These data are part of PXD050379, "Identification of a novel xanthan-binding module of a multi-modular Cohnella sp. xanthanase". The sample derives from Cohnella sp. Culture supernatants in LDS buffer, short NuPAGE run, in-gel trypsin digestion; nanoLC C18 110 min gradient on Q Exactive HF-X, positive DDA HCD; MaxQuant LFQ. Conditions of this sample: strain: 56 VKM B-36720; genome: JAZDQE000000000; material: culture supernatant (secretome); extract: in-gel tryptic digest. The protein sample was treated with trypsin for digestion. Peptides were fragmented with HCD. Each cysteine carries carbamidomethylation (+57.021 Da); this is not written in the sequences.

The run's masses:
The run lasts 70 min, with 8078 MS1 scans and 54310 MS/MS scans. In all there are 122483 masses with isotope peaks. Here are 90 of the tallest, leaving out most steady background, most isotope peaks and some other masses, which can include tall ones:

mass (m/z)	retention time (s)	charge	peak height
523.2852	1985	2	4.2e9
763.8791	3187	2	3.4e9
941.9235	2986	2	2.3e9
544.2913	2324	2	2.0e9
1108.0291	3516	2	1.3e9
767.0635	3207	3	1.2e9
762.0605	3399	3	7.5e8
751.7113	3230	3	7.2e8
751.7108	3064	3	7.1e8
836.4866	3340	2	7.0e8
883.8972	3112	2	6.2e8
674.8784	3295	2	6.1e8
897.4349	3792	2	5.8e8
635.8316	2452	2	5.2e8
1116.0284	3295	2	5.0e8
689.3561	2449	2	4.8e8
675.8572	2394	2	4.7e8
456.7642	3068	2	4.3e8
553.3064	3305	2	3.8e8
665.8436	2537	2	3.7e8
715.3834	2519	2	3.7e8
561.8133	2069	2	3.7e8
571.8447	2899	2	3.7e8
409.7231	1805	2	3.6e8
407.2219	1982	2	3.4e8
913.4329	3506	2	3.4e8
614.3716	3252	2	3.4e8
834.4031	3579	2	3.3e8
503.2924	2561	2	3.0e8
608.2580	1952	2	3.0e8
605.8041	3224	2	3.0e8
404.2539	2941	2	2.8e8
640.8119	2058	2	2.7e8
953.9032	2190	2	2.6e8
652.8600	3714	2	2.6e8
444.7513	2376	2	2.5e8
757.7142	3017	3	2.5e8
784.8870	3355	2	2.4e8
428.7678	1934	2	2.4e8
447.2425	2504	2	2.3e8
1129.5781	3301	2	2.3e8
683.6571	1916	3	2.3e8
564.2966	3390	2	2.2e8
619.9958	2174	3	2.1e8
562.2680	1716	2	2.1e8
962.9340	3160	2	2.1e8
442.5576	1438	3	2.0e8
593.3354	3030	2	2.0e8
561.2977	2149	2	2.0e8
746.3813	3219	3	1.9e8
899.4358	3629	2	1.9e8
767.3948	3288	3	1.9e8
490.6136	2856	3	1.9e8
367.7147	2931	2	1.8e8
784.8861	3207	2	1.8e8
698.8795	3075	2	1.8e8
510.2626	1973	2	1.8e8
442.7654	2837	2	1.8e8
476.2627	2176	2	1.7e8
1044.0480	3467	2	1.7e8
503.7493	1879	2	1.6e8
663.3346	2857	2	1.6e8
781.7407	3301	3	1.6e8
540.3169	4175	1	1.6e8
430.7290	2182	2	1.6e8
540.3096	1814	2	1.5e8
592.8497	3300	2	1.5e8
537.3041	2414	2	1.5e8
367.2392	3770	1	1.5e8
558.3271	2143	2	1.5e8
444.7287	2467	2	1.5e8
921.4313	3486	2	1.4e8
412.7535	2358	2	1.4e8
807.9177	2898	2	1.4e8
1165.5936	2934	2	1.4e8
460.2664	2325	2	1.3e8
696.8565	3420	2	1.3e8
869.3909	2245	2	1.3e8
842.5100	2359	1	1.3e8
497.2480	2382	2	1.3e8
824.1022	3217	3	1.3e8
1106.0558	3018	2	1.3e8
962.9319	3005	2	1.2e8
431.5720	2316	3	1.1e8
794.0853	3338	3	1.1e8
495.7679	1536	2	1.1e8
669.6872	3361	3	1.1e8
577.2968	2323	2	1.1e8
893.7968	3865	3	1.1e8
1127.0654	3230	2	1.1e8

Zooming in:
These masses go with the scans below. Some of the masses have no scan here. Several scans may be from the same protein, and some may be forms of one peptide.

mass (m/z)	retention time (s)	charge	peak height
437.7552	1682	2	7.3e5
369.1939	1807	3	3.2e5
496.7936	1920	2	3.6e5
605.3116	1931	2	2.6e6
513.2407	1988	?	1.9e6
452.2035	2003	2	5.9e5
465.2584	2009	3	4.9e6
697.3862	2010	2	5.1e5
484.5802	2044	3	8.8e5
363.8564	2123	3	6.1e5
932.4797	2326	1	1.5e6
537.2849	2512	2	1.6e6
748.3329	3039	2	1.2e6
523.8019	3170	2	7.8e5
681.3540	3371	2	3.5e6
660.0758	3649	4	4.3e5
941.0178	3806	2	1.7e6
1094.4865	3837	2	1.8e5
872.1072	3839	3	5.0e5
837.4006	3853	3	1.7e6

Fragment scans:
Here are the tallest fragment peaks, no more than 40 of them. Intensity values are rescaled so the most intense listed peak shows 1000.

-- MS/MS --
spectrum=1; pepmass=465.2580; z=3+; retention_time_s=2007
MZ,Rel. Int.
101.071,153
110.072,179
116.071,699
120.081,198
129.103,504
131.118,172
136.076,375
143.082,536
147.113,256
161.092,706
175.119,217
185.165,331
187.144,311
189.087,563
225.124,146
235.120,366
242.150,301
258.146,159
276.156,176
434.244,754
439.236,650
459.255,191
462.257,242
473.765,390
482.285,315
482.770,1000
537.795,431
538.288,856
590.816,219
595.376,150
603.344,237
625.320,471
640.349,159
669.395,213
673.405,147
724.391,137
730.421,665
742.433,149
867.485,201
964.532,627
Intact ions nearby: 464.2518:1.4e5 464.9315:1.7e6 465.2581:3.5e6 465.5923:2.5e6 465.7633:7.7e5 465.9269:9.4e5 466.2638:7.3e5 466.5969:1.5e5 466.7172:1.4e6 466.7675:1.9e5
Peak assignments: 175.119 is y1 +R, 673.405 is y6, 730.421 is y7 +G, 867.485 is y8 +H, 434.244 is y8^2+, 964.532 is y9 +P, 482.770 is y9^2+, 603.344 is y11^2+ +IQ, 189.087 is b2 +ST, 473.765 is y9-H2O^2+, 537.795 is y10-H2O^2+, 538.288 is y10-NH3^2+, 161.092 is a2, 459.255 is p-H2O^3+, 235.120 is int(PH), 242.150 is int(IQ), 101.071 is imm(Q), 110.072 is imm(H)
Peptide: STIQPHGGTLINR
Probability correct: 0.99
Apparently also in the isolation window: LVKEQAVYSVEK, 3+, precursor 464.93. Ions: 147.113 is y1, 276.156 is y2, 462.257 is y4, 625.320 is y5, 669.395 is b6, 724.391 is y6

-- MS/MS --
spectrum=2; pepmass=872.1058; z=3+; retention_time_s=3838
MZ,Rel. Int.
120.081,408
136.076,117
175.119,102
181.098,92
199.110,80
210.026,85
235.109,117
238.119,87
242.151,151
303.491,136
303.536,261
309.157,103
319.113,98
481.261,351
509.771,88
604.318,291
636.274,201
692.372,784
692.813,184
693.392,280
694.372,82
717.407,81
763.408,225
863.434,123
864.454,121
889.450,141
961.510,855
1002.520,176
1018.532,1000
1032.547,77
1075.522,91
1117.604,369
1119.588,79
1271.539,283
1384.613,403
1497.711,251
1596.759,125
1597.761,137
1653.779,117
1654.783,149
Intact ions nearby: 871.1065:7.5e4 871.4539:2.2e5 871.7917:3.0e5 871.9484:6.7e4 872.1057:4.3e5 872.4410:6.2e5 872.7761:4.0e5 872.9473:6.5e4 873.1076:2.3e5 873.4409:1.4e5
Peak assignments: 175.119 is y1 +R, 692.372 is y6, 763.408 is y7 +A, 864.454 is y8 +T, 961.510 is y9 +P, 481.261 is y9^2+, 1018.532 is y10 +G, 509.771 is y10^2+, 1117.604 is y11 +V, 1271.539 is b10, 636.274 is b10^2+, 1384.613 is b11 +L, 692.813 is b11^2+, 1497.711 is b12 +I, 1596.759 is b13 +V, 1653.779 is b14 +G, 235.109 is a2, 181.098 is int(PT-H2O), 199.110 is int(PT), 120.081 is imm(F), 1597.761 is b13 13C, 1654.783 is b14 13C
Peptide: DFDQAFERFDLIVGPTAPTTAFR
Probability correct: 0.90

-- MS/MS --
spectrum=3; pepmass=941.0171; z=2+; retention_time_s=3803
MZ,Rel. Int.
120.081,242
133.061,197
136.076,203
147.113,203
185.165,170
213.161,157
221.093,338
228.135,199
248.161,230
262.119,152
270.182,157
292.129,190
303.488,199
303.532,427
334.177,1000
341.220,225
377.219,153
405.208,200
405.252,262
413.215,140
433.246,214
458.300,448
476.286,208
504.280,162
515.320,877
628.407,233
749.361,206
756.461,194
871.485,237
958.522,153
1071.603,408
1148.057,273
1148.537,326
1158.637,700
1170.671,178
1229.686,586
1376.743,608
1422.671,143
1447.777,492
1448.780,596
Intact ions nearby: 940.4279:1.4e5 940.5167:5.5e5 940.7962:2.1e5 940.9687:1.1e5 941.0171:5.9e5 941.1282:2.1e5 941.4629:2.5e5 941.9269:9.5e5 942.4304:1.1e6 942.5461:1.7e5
Peak assignments: 147.113 is y1 +K, 248.161 is y2 +T, 458.300 is y4 +PL, 515.320 is y5 +G, 628.407 is y6 +I, 756.461 is y7 +Q, 871.485 is y8 +D, 1071.603 is y10 +SL, 1158.637 is y11 +S, 1229.686 is y12 +A, 1376.743 is y13 +F, 1447.777 is y14 +A, 221.093 is b2 +YG, 334.177 is b3 +L, 433.246 is b4 +V, 504.280 is b5 +A, 405.252 is a4, 476.286 is a5, 185.165 is int(LV-CO), 213.161 is int(LV), 270.182 is int(GLV), 341.220 is int(GLVA), 120.081 is imm(F), 136.076 is imm(Y), 1448.780 is y14 13C
Peptide: YGLVAFASSLDQIGPLTK picked at isotope +1
Probability correct: 0.99

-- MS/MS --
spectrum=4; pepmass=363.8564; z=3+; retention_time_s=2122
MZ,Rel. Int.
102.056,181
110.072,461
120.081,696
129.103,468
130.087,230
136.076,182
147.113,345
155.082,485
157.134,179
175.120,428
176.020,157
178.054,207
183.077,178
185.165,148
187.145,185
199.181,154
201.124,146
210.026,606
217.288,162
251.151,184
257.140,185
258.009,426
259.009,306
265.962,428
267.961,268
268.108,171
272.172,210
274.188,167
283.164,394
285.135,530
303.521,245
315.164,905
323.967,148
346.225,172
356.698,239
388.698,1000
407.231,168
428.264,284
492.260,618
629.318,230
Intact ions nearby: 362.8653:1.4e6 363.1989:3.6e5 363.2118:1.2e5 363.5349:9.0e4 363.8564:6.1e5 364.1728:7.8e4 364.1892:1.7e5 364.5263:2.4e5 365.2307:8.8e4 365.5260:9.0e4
Peak assignments: 175.120 is y1 +R, 274.188 is y2 +V, 492.260 is y4 +AM(ox), 629.318 is y5 +H, 315.164 is y5^2+, 388.698 is y6^2+ +F, 428.264 is y4-CH4SO, 283.164 is y5-CH4SO^2+, 356.698 is y6-CH4SO^2+, 183.077 is b2-H2O, 102.056 is a1, 110.072 is imm(H), 120.081 is imm(F)
Peptide: EAIFHAM(ox)VR
Probability correct: 0.99

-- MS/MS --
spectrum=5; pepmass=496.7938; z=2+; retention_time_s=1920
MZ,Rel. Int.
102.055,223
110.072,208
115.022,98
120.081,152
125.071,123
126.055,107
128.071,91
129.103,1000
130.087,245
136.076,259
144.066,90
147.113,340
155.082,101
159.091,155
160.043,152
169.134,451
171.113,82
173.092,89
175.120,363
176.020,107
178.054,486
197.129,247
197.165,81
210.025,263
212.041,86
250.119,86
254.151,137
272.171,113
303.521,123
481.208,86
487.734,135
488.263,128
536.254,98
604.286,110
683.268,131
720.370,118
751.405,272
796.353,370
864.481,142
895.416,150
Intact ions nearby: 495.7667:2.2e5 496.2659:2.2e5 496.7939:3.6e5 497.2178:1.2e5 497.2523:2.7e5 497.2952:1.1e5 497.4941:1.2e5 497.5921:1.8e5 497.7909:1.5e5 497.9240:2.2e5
Peak assignments: 147.113 is y1 +K, 751.405 is y6, 864.481 is y7 +I, 129.103 is y1-H2O, 130.087 is y1-NH3, 102.055 is imm(E), 136.076 is imm(Y)
Peptide: KIAYLEQK
Probability correct: 0.90

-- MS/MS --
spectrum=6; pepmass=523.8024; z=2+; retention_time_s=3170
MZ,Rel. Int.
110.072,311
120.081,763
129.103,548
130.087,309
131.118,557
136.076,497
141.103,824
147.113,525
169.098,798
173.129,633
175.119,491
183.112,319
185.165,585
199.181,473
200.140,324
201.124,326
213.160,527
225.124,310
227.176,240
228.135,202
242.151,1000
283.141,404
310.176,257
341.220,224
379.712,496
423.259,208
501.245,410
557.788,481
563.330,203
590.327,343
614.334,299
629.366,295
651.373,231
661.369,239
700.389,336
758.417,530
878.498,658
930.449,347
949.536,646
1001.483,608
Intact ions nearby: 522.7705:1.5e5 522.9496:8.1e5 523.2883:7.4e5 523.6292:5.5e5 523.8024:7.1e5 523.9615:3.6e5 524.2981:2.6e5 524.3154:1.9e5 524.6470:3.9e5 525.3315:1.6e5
Peak assignments: 147.113 is y1 +K, 310.176 is y2 +Y, 423.259 is y3 +L, 651.373 is y5 +LD, 878.498 is y7 +NL, 949.536 is y8 +A, 169.098 is b2 +PA, 283.141 is b3 +N, 129.103 is y1-H2O, 130.087 is y1-NH3, 141.103 is a2, 341.220 is int(NLL), 136.076 is imm(Y)
Peptide: PANLLDLYK
Probability correct: 0.99

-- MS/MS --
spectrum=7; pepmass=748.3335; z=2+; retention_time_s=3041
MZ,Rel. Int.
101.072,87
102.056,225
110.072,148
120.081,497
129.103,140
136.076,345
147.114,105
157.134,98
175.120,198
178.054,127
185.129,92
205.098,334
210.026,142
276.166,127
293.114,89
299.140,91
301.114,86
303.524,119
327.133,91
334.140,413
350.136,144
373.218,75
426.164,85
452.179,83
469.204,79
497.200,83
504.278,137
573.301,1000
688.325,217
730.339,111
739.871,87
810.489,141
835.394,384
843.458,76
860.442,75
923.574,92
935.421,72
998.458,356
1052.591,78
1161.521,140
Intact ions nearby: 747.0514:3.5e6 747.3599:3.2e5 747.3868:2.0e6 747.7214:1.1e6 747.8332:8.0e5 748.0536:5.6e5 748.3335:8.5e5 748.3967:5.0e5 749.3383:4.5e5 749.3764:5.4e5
Peak assignments: 175.120 is y1 +R, 276.166 is y2 +T, 573.301 is y5 +PAE, 688.325 is y6 +D, 835.394 is y7 +F, 998.458 is y8 +Y, 1161.521 is y9 +Y, 205.098 is b2 +FG, 334.140 is b3 +E, 497.200 is b4 +Y, 293.114 is int(EY), 299.140 is int(YY-CO), 327.133 is int(YY), 350.136 is int(GEY), 426.164 is int(YFD), 102.056 is imm(E), 120.081 is imm(F), 136.076 is imm(Y)
Peptide: FGEYYFDPAETR picked at isotope +1
Probability correct: 0.99

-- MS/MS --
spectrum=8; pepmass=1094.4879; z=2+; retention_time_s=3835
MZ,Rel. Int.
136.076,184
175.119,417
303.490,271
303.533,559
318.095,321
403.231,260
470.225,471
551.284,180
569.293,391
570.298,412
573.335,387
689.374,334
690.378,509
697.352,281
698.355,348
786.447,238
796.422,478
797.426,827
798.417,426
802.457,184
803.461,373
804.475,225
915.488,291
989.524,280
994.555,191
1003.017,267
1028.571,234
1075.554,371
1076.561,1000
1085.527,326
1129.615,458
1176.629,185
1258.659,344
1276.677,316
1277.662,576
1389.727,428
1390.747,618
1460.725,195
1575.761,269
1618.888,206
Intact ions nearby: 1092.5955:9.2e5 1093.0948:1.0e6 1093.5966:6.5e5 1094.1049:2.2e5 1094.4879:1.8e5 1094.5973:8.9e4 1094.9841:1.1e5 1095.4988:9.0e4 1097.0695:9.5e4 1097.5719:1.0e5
Peak assignments: 175.119 is y1 +R, 403.231 is y3 +ID, 573.335 is y5 +GL, 786.447 is y7 +NV, 915.488 is y8 +E, 1028.571 is y9 +L, 1129.615 is y10 +T, 1258.659 is y11 +E, 1389.727 is y12 +M, 1460.725 is y13 +A, 1575.761 is y14 +D, 318.095 is b3 +SDD, 136.076 is imm(Y)
Peptide: SDDYMDAMETLENVGLIDR picked at isotope +1
Probability correct: 0.99

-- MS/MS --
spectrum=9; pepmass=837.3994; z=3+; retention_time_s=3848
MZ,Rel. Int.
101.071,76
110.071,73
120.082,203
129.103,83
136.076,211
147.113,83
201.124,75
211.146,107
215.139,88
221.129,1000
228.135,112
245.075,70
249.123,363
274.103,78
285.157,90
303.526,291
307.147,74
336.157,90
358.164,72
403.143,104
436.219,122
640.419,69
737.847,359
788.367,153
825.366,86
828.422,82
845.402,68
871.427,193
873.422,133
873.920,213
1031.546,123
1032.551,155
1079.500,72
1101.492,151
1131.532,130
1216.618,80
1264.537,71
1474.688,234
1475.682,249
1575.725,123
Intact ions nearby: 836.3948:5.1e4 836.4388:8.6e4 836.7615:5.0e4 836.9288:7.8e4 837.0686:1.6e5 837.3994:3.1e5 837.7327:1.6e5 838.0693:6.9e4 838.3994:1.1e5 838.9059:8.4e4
Peak assignments: 147.113 is y1 +K, 307.147 is y2 +C, 825.366 is y6, 1101.492 is y8 +FE, 1264.537 is y9 +Y, 1474.688 is y11 +PL, 737.847 is y11^2+, 1575.725 is y12 +T, 788.367 is y12^2+, 873.422 is y14^2+ +GI, 249.123 is b2 +TF, 336.157 is b3 +S, 129.103 is y1-H2O, 221.129 is a2, 211.146 is int(PL), 215.139 is int(IT), 245.075 is int(DE), 274.103 is int(SAD), 358.164 is int(DEL), 110.071 is imm(H), 120.082 is imm(F), 136.076 is imm(Y), 873.920 is y14^2+ 13C, 1475.682 is y11 13C
Peptide: TFSADELGITPLYFEHSFFCK picked at isotope +1
Probability correct: 0.99

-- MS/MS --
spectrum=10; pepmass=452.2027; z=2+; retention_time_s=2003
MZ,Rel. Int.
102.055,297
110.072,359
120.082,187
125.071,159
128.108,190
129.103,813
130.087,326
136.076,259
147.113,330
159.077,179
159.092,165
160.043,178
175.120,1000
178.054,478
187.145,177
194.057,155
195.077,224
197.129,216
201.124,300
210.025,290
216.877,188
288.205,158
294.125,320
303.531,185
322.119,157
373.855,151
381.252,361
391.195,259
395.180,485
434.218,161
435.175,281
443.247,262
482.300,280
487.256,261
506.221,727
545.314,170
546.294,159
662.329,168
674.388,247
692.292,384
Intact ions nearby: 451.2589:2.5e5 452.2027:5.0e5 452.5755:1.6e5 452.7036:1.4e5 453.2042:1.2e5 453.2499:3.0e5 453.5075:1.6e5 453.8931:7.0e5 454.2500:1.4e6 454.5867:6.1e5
Peak assignments: 175.120 is y1 +R, 391.195 is y3 +TD, 506.221 is y4 +D, 692.292 is y5 +W, 395.180 is y6^2+ +P, 195.077 is b2-NH3, 159.092 is imm(W)
Peptide: NPWDTDR
Probability correct: 0.99

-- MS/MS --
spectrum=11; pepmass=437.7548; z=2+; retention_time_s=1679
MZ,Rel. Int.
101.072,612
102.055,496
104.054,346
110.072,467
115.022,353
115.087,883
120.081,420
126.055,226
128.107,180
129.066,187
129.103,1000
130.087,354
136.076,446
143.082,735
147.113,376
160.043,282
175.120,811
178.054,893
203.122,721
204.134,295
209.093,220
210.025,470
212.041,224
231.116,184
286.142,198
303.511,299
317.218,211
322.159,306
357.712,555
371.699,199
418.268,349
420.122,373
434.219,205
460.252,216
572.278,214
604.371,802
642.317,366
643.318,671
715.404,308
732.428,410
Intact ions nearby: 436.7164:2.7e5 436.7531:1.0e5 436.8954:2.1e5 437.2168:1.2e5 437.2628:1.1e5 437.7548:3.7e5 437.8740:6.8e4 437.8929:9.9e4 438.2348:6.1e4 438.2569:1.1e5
Peak assignments: 147.113 is y1 +K, 204.134 is y2 +G, 317.218 is y3 +I, 418.268 is y4 +T, 604.371 is y6 +SV, 732.428 is y7 +Q, 143.082 is b2 +AA, 129.103 is y1-H2O, 130.087 is y1-NH3, 715.404 is y7-NH3, 357.712 is y7-H2O^2+, 115.087 is a2, 101.072 is imm(Q)
Peptide: AAQSVTIGK
Probability correct: 0.99

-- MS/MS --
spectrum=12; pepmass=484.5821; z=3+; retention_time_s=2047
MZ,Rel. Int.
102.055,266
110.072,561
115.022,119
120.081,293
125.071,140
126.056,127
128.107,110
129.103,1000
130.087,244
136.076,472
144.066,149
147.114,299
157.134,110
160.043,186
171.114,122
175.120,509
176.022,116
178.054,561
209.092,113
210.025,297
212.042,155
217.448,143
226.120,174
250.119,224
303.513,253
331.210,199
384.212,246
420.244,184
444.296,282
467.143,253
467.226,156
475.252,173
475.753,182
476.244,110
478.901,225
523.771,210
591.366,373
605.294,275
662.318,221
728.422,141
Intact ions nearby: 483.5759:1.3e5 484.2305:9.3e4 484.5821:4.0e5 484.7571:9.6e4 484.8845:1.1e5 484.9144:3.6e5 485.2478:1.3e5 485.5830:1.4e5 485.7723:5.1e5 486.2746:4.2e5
Peak assignments: 175.120 is y1 +R, 331.210 is y3 +VG, 444.296 is y4 +I, 591.366 is y5 +F, 728.422 is y6 +H, 523.771 is y9^2+ +GCT, 605.294 is y10^2+ +Y, 662.318 is y11^2+ +N, 226.120 is b2-NH3, 478.901 is p-NH3^3+, 110.072 is imm(H), 120.081 is imm(F), 136.076 is imm(Y)
Peptide: KNYGCTHFIVGR
Probability correct: 0.99

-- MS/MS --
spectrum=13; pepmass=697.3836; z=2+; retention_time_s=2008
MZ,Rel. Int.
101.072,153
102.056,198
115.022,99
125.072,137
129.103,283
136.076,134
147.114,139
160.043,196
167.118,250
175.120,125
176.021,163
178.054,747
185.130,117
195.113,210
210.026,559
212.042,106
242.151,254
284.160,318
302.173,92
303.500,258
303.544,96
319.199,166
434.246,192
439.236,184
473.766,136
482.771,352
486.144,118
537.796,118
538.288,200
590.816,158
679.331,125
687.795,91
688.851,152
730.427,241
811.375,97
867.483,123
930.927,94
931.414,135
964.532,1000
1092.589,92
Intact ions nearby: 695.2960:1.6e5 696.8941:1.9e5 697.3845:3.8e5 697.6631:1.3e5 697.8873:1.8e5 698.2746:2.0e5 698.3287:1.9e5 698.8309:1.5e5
The same neutral mass as scan 1, at another charge and at about the same time. Shared peaks include scan 1's y1, y7, y8, y8^2+, y9 and y9^2+.
Peak assignments: 175.120 is y1 +R, 730.427 is y7, 867.483 is y8 +H, 434.246 is y8^2+, 964.532 is y9 +P, 482.771 is y9^2+, 1092.589 is y10 +Q, 302.173 is b3 +STI, 473.766 is y9-H2O^2+, 537.796 is y10-H2O^2+, 538.288 is y10-NH3^2+, 284.160 is b3-H2O, 101.072 is imm(Q)
Peptide: STIQPHGGTLINR
Probability correct: 0.90

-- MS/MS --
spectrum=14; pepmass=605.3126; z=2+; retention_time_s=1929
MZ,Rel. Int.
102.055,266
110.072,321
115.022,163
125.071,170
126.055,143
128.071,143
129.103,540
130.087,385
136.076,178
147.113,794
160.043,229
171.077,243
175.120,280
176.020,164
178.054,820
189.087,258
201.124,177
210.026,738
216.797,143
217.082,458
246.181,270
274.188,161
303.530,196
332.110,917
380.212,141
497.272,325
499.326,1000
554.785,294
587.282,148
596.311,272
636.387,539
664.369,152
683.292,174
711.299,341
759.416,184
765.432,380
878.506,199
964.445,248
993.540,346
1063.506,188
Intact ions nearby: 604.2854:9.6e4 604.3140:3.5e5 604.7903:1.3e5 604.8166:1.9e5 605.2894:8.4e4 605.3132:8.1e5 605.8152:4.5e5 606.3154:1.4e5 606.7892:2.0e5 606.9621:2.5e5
Peak assignments: 147.113 is y1 +K, 246.181 is y2 +V, 499.326 is y5 +PGV, 636.387 is y6 +H, 765.432 is y7 +E, 878.506 is y8 +L, 993.540 is y9 +D, 497.272 is y9^2+, 554.785 is y10^2+ +D, 217.082 is b2 +TD, 332.110 is b3 +D, 711.299 is b6 +LEH, 964.445 is b9 +PGV, 1063.506 is b10 +V, 129.103 is y1-H2O, 130.087 is y1-NH3, 189.087 is a2, 596.311 is p-H2O^2+, 102.055 is imm(E), 110.072 is imm(H)
Peptide: TDDLEHPGVVK
Probability correct: 0.80
Alternatives: TDDIEHPGVVK (prob. 0.20)
These differ only by I and L, which have the same mass.

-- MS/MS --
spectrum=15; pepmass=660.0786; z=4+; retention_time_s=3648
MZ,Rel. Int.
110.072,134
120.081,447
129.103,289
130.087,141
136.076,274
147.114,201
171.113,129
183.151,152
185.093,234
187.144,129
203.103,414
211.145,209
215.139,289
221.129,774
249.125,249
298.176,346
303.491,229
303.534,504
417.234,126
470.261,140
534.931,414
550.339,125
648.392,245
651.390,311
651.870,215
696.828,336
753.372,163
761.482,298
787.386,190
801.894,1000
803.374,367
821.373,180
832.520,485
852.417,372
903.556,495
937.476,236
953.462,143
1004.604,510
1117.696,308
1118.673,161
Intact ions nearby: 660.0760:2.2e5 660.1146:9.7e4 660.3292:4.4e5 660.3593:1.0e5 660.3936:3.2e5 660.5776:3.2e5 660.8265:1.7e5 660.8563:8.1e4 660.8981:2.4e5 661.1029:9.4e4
Peak assignments: 147.114 is y1 +K, 953.462 is y7, 696.828 is y10^2+ +YFE, 753.372 is y11^2+ +L, 801.894 is y12^2+ +P, 534.931 is y12^3+, 852.417 is y13^2+ +T, 937.476 is y15^2+ +GI, 249.125 is b2 +TF, 821.373 is b8, 129.103 is y1-H2O, 130.087 is y1-NH3, 803.374 is b8-H2O, 221.129 is a2, 171.113 is int(LG), 183.151 is int(PL-CO), 187.144 is int(IT-CO), 211.145 is int(PL), 215.139 is int(IT), 787.386 is int(PLYFEH), 110.072 is imm(H), 120.081 is imm(F), 136.076 is imm(Y)
Peptide: TFSADELGITPLYFEHSFFCKK
Probability correct: 0.90
Apparently also in the isolation window: TTLTAAITTVLSK, 2+, precursor 660.39. Ions: 203.103 is b2, 417.234 is b4, 648.392 is y6, 761.482 is y7, 832.520 is y8, 903.556 is y9, 1004.604 is y10, 1117.696 is y11

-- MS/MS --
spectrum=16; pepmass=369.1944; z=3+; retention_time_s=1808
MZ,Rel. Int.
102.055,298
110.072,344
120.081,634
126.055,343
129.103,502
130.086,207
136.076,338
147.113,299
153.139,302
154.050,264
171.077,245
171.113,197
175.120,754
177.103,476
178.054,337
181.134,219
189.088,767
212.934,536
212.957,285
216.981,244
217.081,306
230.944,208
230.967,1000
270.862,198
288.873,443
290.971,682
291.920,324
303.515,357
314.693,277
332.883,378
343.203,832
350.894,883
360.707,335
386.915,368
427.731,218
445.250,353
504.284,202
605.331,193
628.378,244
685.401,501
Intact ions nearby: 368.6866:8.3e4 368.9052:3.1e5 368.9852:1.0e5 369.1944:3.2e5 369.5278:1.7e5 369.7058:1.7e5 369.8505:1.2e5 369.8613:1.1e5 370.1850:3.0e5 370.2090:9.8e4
Peak assignments: 175.120 is y1 +R, 628.378 is y5, 314.693 is y5^2+, 685.401 is y6 +G, 343.203 is y6^2+, 445.250 is y8^2+ +GF, 217.081 is b2 +SE, 189.088 is a2, 102.055 is imm(E), 120.081 is imm(F)
Peptide: SEGFGPEVKR
Probability correct: 0.90

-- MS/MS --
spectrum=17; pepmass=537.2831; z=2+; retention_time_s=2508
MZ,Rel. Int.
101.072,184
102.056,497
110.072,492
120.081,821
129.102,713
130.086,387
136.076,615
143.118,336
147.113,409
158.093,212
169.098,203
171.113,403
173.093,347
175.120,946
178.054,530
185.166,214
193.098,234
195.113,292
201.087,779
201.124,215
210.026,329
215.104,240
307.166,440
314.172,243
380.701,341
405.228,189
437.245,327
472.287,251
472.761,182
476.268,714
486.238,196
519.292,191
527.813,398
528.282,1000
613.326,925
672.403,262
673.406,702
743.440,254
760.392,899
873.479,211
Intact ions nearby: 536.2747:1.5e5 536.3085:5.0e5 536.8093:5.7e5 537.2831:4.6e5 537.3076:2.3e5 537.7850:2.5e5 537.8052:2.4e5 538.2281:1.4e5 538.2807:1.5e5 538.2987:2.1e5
Relative to scan 4, this peptide measures about 16.00 Da lighter. The peaks in common include that scan's y1. Moved by the same mass, divided by the ion's charge: scan 4's y4 to 476.268, y5 to 613.326, y5^2+ to 307.166, y6^2+ to 380.701.
Peak assignments: 175.120 is y1 +R, 405.228 is y3 +MV, 476.268 is y4 +A, 613.326 is y5 +H, 307.166 is y5^2+, 760.392 is y6 +F, 380.701 is y6^2+, 873.479 is y7 +I, 437.245 is y7^2+, 472.761 is y8^2+ +A, 201.087 is b2 +EA, 314.172 is b3 +I, 158.093 is y1-NH3, 102.056 is a1, 173.093 is a2, 528.282 is p-H2O^2+, 110.072 is imm(H), 120.081 is imm(F)
Peptide: EAIFHAMVR
Probability correct: 0.99

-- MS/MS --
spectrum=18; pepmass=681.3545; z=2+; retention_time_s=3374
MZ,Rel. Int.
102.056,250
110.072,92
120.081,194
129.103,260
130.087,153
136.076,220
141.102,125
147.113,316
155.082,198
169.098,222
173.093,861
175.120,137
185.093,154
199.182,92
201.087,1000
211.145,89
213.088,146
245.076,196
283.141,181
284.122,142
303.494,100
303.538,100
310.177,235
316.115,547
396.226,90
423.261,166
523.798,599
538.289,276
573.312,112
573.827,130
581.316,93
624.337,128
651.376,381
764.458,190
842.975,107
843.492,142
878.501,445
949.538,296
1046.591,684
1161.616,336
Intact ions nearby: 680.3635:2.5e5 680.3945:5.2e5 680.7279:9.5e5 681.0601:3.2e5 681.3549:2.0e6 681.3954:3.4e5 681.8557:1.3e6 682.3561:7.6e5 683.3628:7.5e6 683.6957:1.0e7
Compared with scan 6, the neutral mass is about 315.10 Da heavier. Recurring here: scan 6's y1, y2, y3, y5, y7 and y8.
Peak assignments: 147.113 is y1 +K, 310.177 is y2 +Y, 423.261 is y3 +L, 538.289 is y4 +D, 651.376 is y5 +L, 764.458 is y6 +L, 878.501 is y7 +N, 949.538 is y8 +A, 1046.591 is y9 +P, 523.798 is y9^2+, 1161.616 is y10 +D, 581.316 is y10^2+, 201.087 is b2 +AE, 316.115 is b3 +D, 129.103 is y1-H2O, 130.087 is y1-NH3, 173.093 is a2, 141.102 is int(PA-CO), 169.098 is int(PA), 185.093 is int(DP-CO), 213.088 is int(DP), 245.076 is int(ED), 283.141 is int(PAN), 396.226 is int(PANL), 624.337 is int(PANLLD), 102.056 is imm(E), 136.076 is imm(Y)
Peptide: AEDPANLLDLYK
Probability correct: 0.99

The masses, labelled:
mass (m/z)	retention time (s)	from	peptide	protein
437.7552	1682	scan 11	AAQSVTIGK	gatA
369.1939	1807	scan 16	SEGFGPEVKR	gatA
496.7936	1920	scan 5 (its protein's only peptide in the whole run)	KIAYLEQK	ATP-binding cassette domain-containing protein (A0ABT6TFU9) (rests on one peptide)
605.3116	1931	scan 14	TDDLEHPGVVK (I or L uncertain)	sat
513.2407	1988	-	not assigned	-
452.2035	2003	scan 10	NPWDTDR	gatA
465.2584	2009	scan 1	STIQPHGGTLINR	sat
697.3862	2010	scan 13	STIQPHGGTLINR	sat
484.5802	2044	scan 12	KNYGCTHFIVGR	sat
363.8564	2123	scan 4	EAIFHAM(ox)VR	sat
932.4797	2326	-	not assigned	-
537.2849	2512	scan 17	EAIFHAMVR	sat
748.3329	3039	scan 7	FGEYYFDPAETR picked at isotope +1	sat
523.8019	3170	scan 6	PANLLDLYK	gatA
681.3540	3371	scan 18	AEDPANLLDLYK	gatA
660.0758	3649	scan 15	TFSADELGITPLYFEHSFFCKK	sat
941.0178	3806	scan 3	YGLVAFASSLDQIGPLTK picked at isotope +1	gatA
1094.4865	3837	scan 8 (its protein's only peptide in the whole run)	SDDYMDAMETLENVGLIDR picked at isotope +1	ATP-binding cassette domain-containing protein (A0ABT6TFU9) (rests on one peptide)
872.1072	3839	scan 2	DFDQAFERFDLIVGPTAPTTAFR	gatA
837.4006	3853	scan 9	TFSADELGITPLYFEHSFFCK picked at isotope +1	sat

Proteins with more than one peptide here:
- Scans 1, 4, 7, 9, 12, 13, 14, 15 and 17: 7 peptides of Sulfate adenylyltransferase (sat, A0ABT6T9I5, Cohnella hashimotonis). These scans cover residues 2-14, 135-145, 169-180, 270-290 and 310-331 of its 392 residues.
- Scans 2, 3, 6, 10, 11, 16 and 18: 7 peptides of Glutamyl-tRNA(Gln) amidotransferase subunit A (gatA, A0ABT6TL19, Cohnella hashimotonis). These scans cover residues 111-119, 141-147, 199-216, 331-342, 346-355 and 386-408 of its 483 residues.
- Scans 5 and 8: 2 peptides of ATP-binding cassette domain-containing protein (KB449_12060, A0ABT6TFU9, Cohnella hashimotonis). These scans cover residues 80-87 and 120-138 of its 242 residues.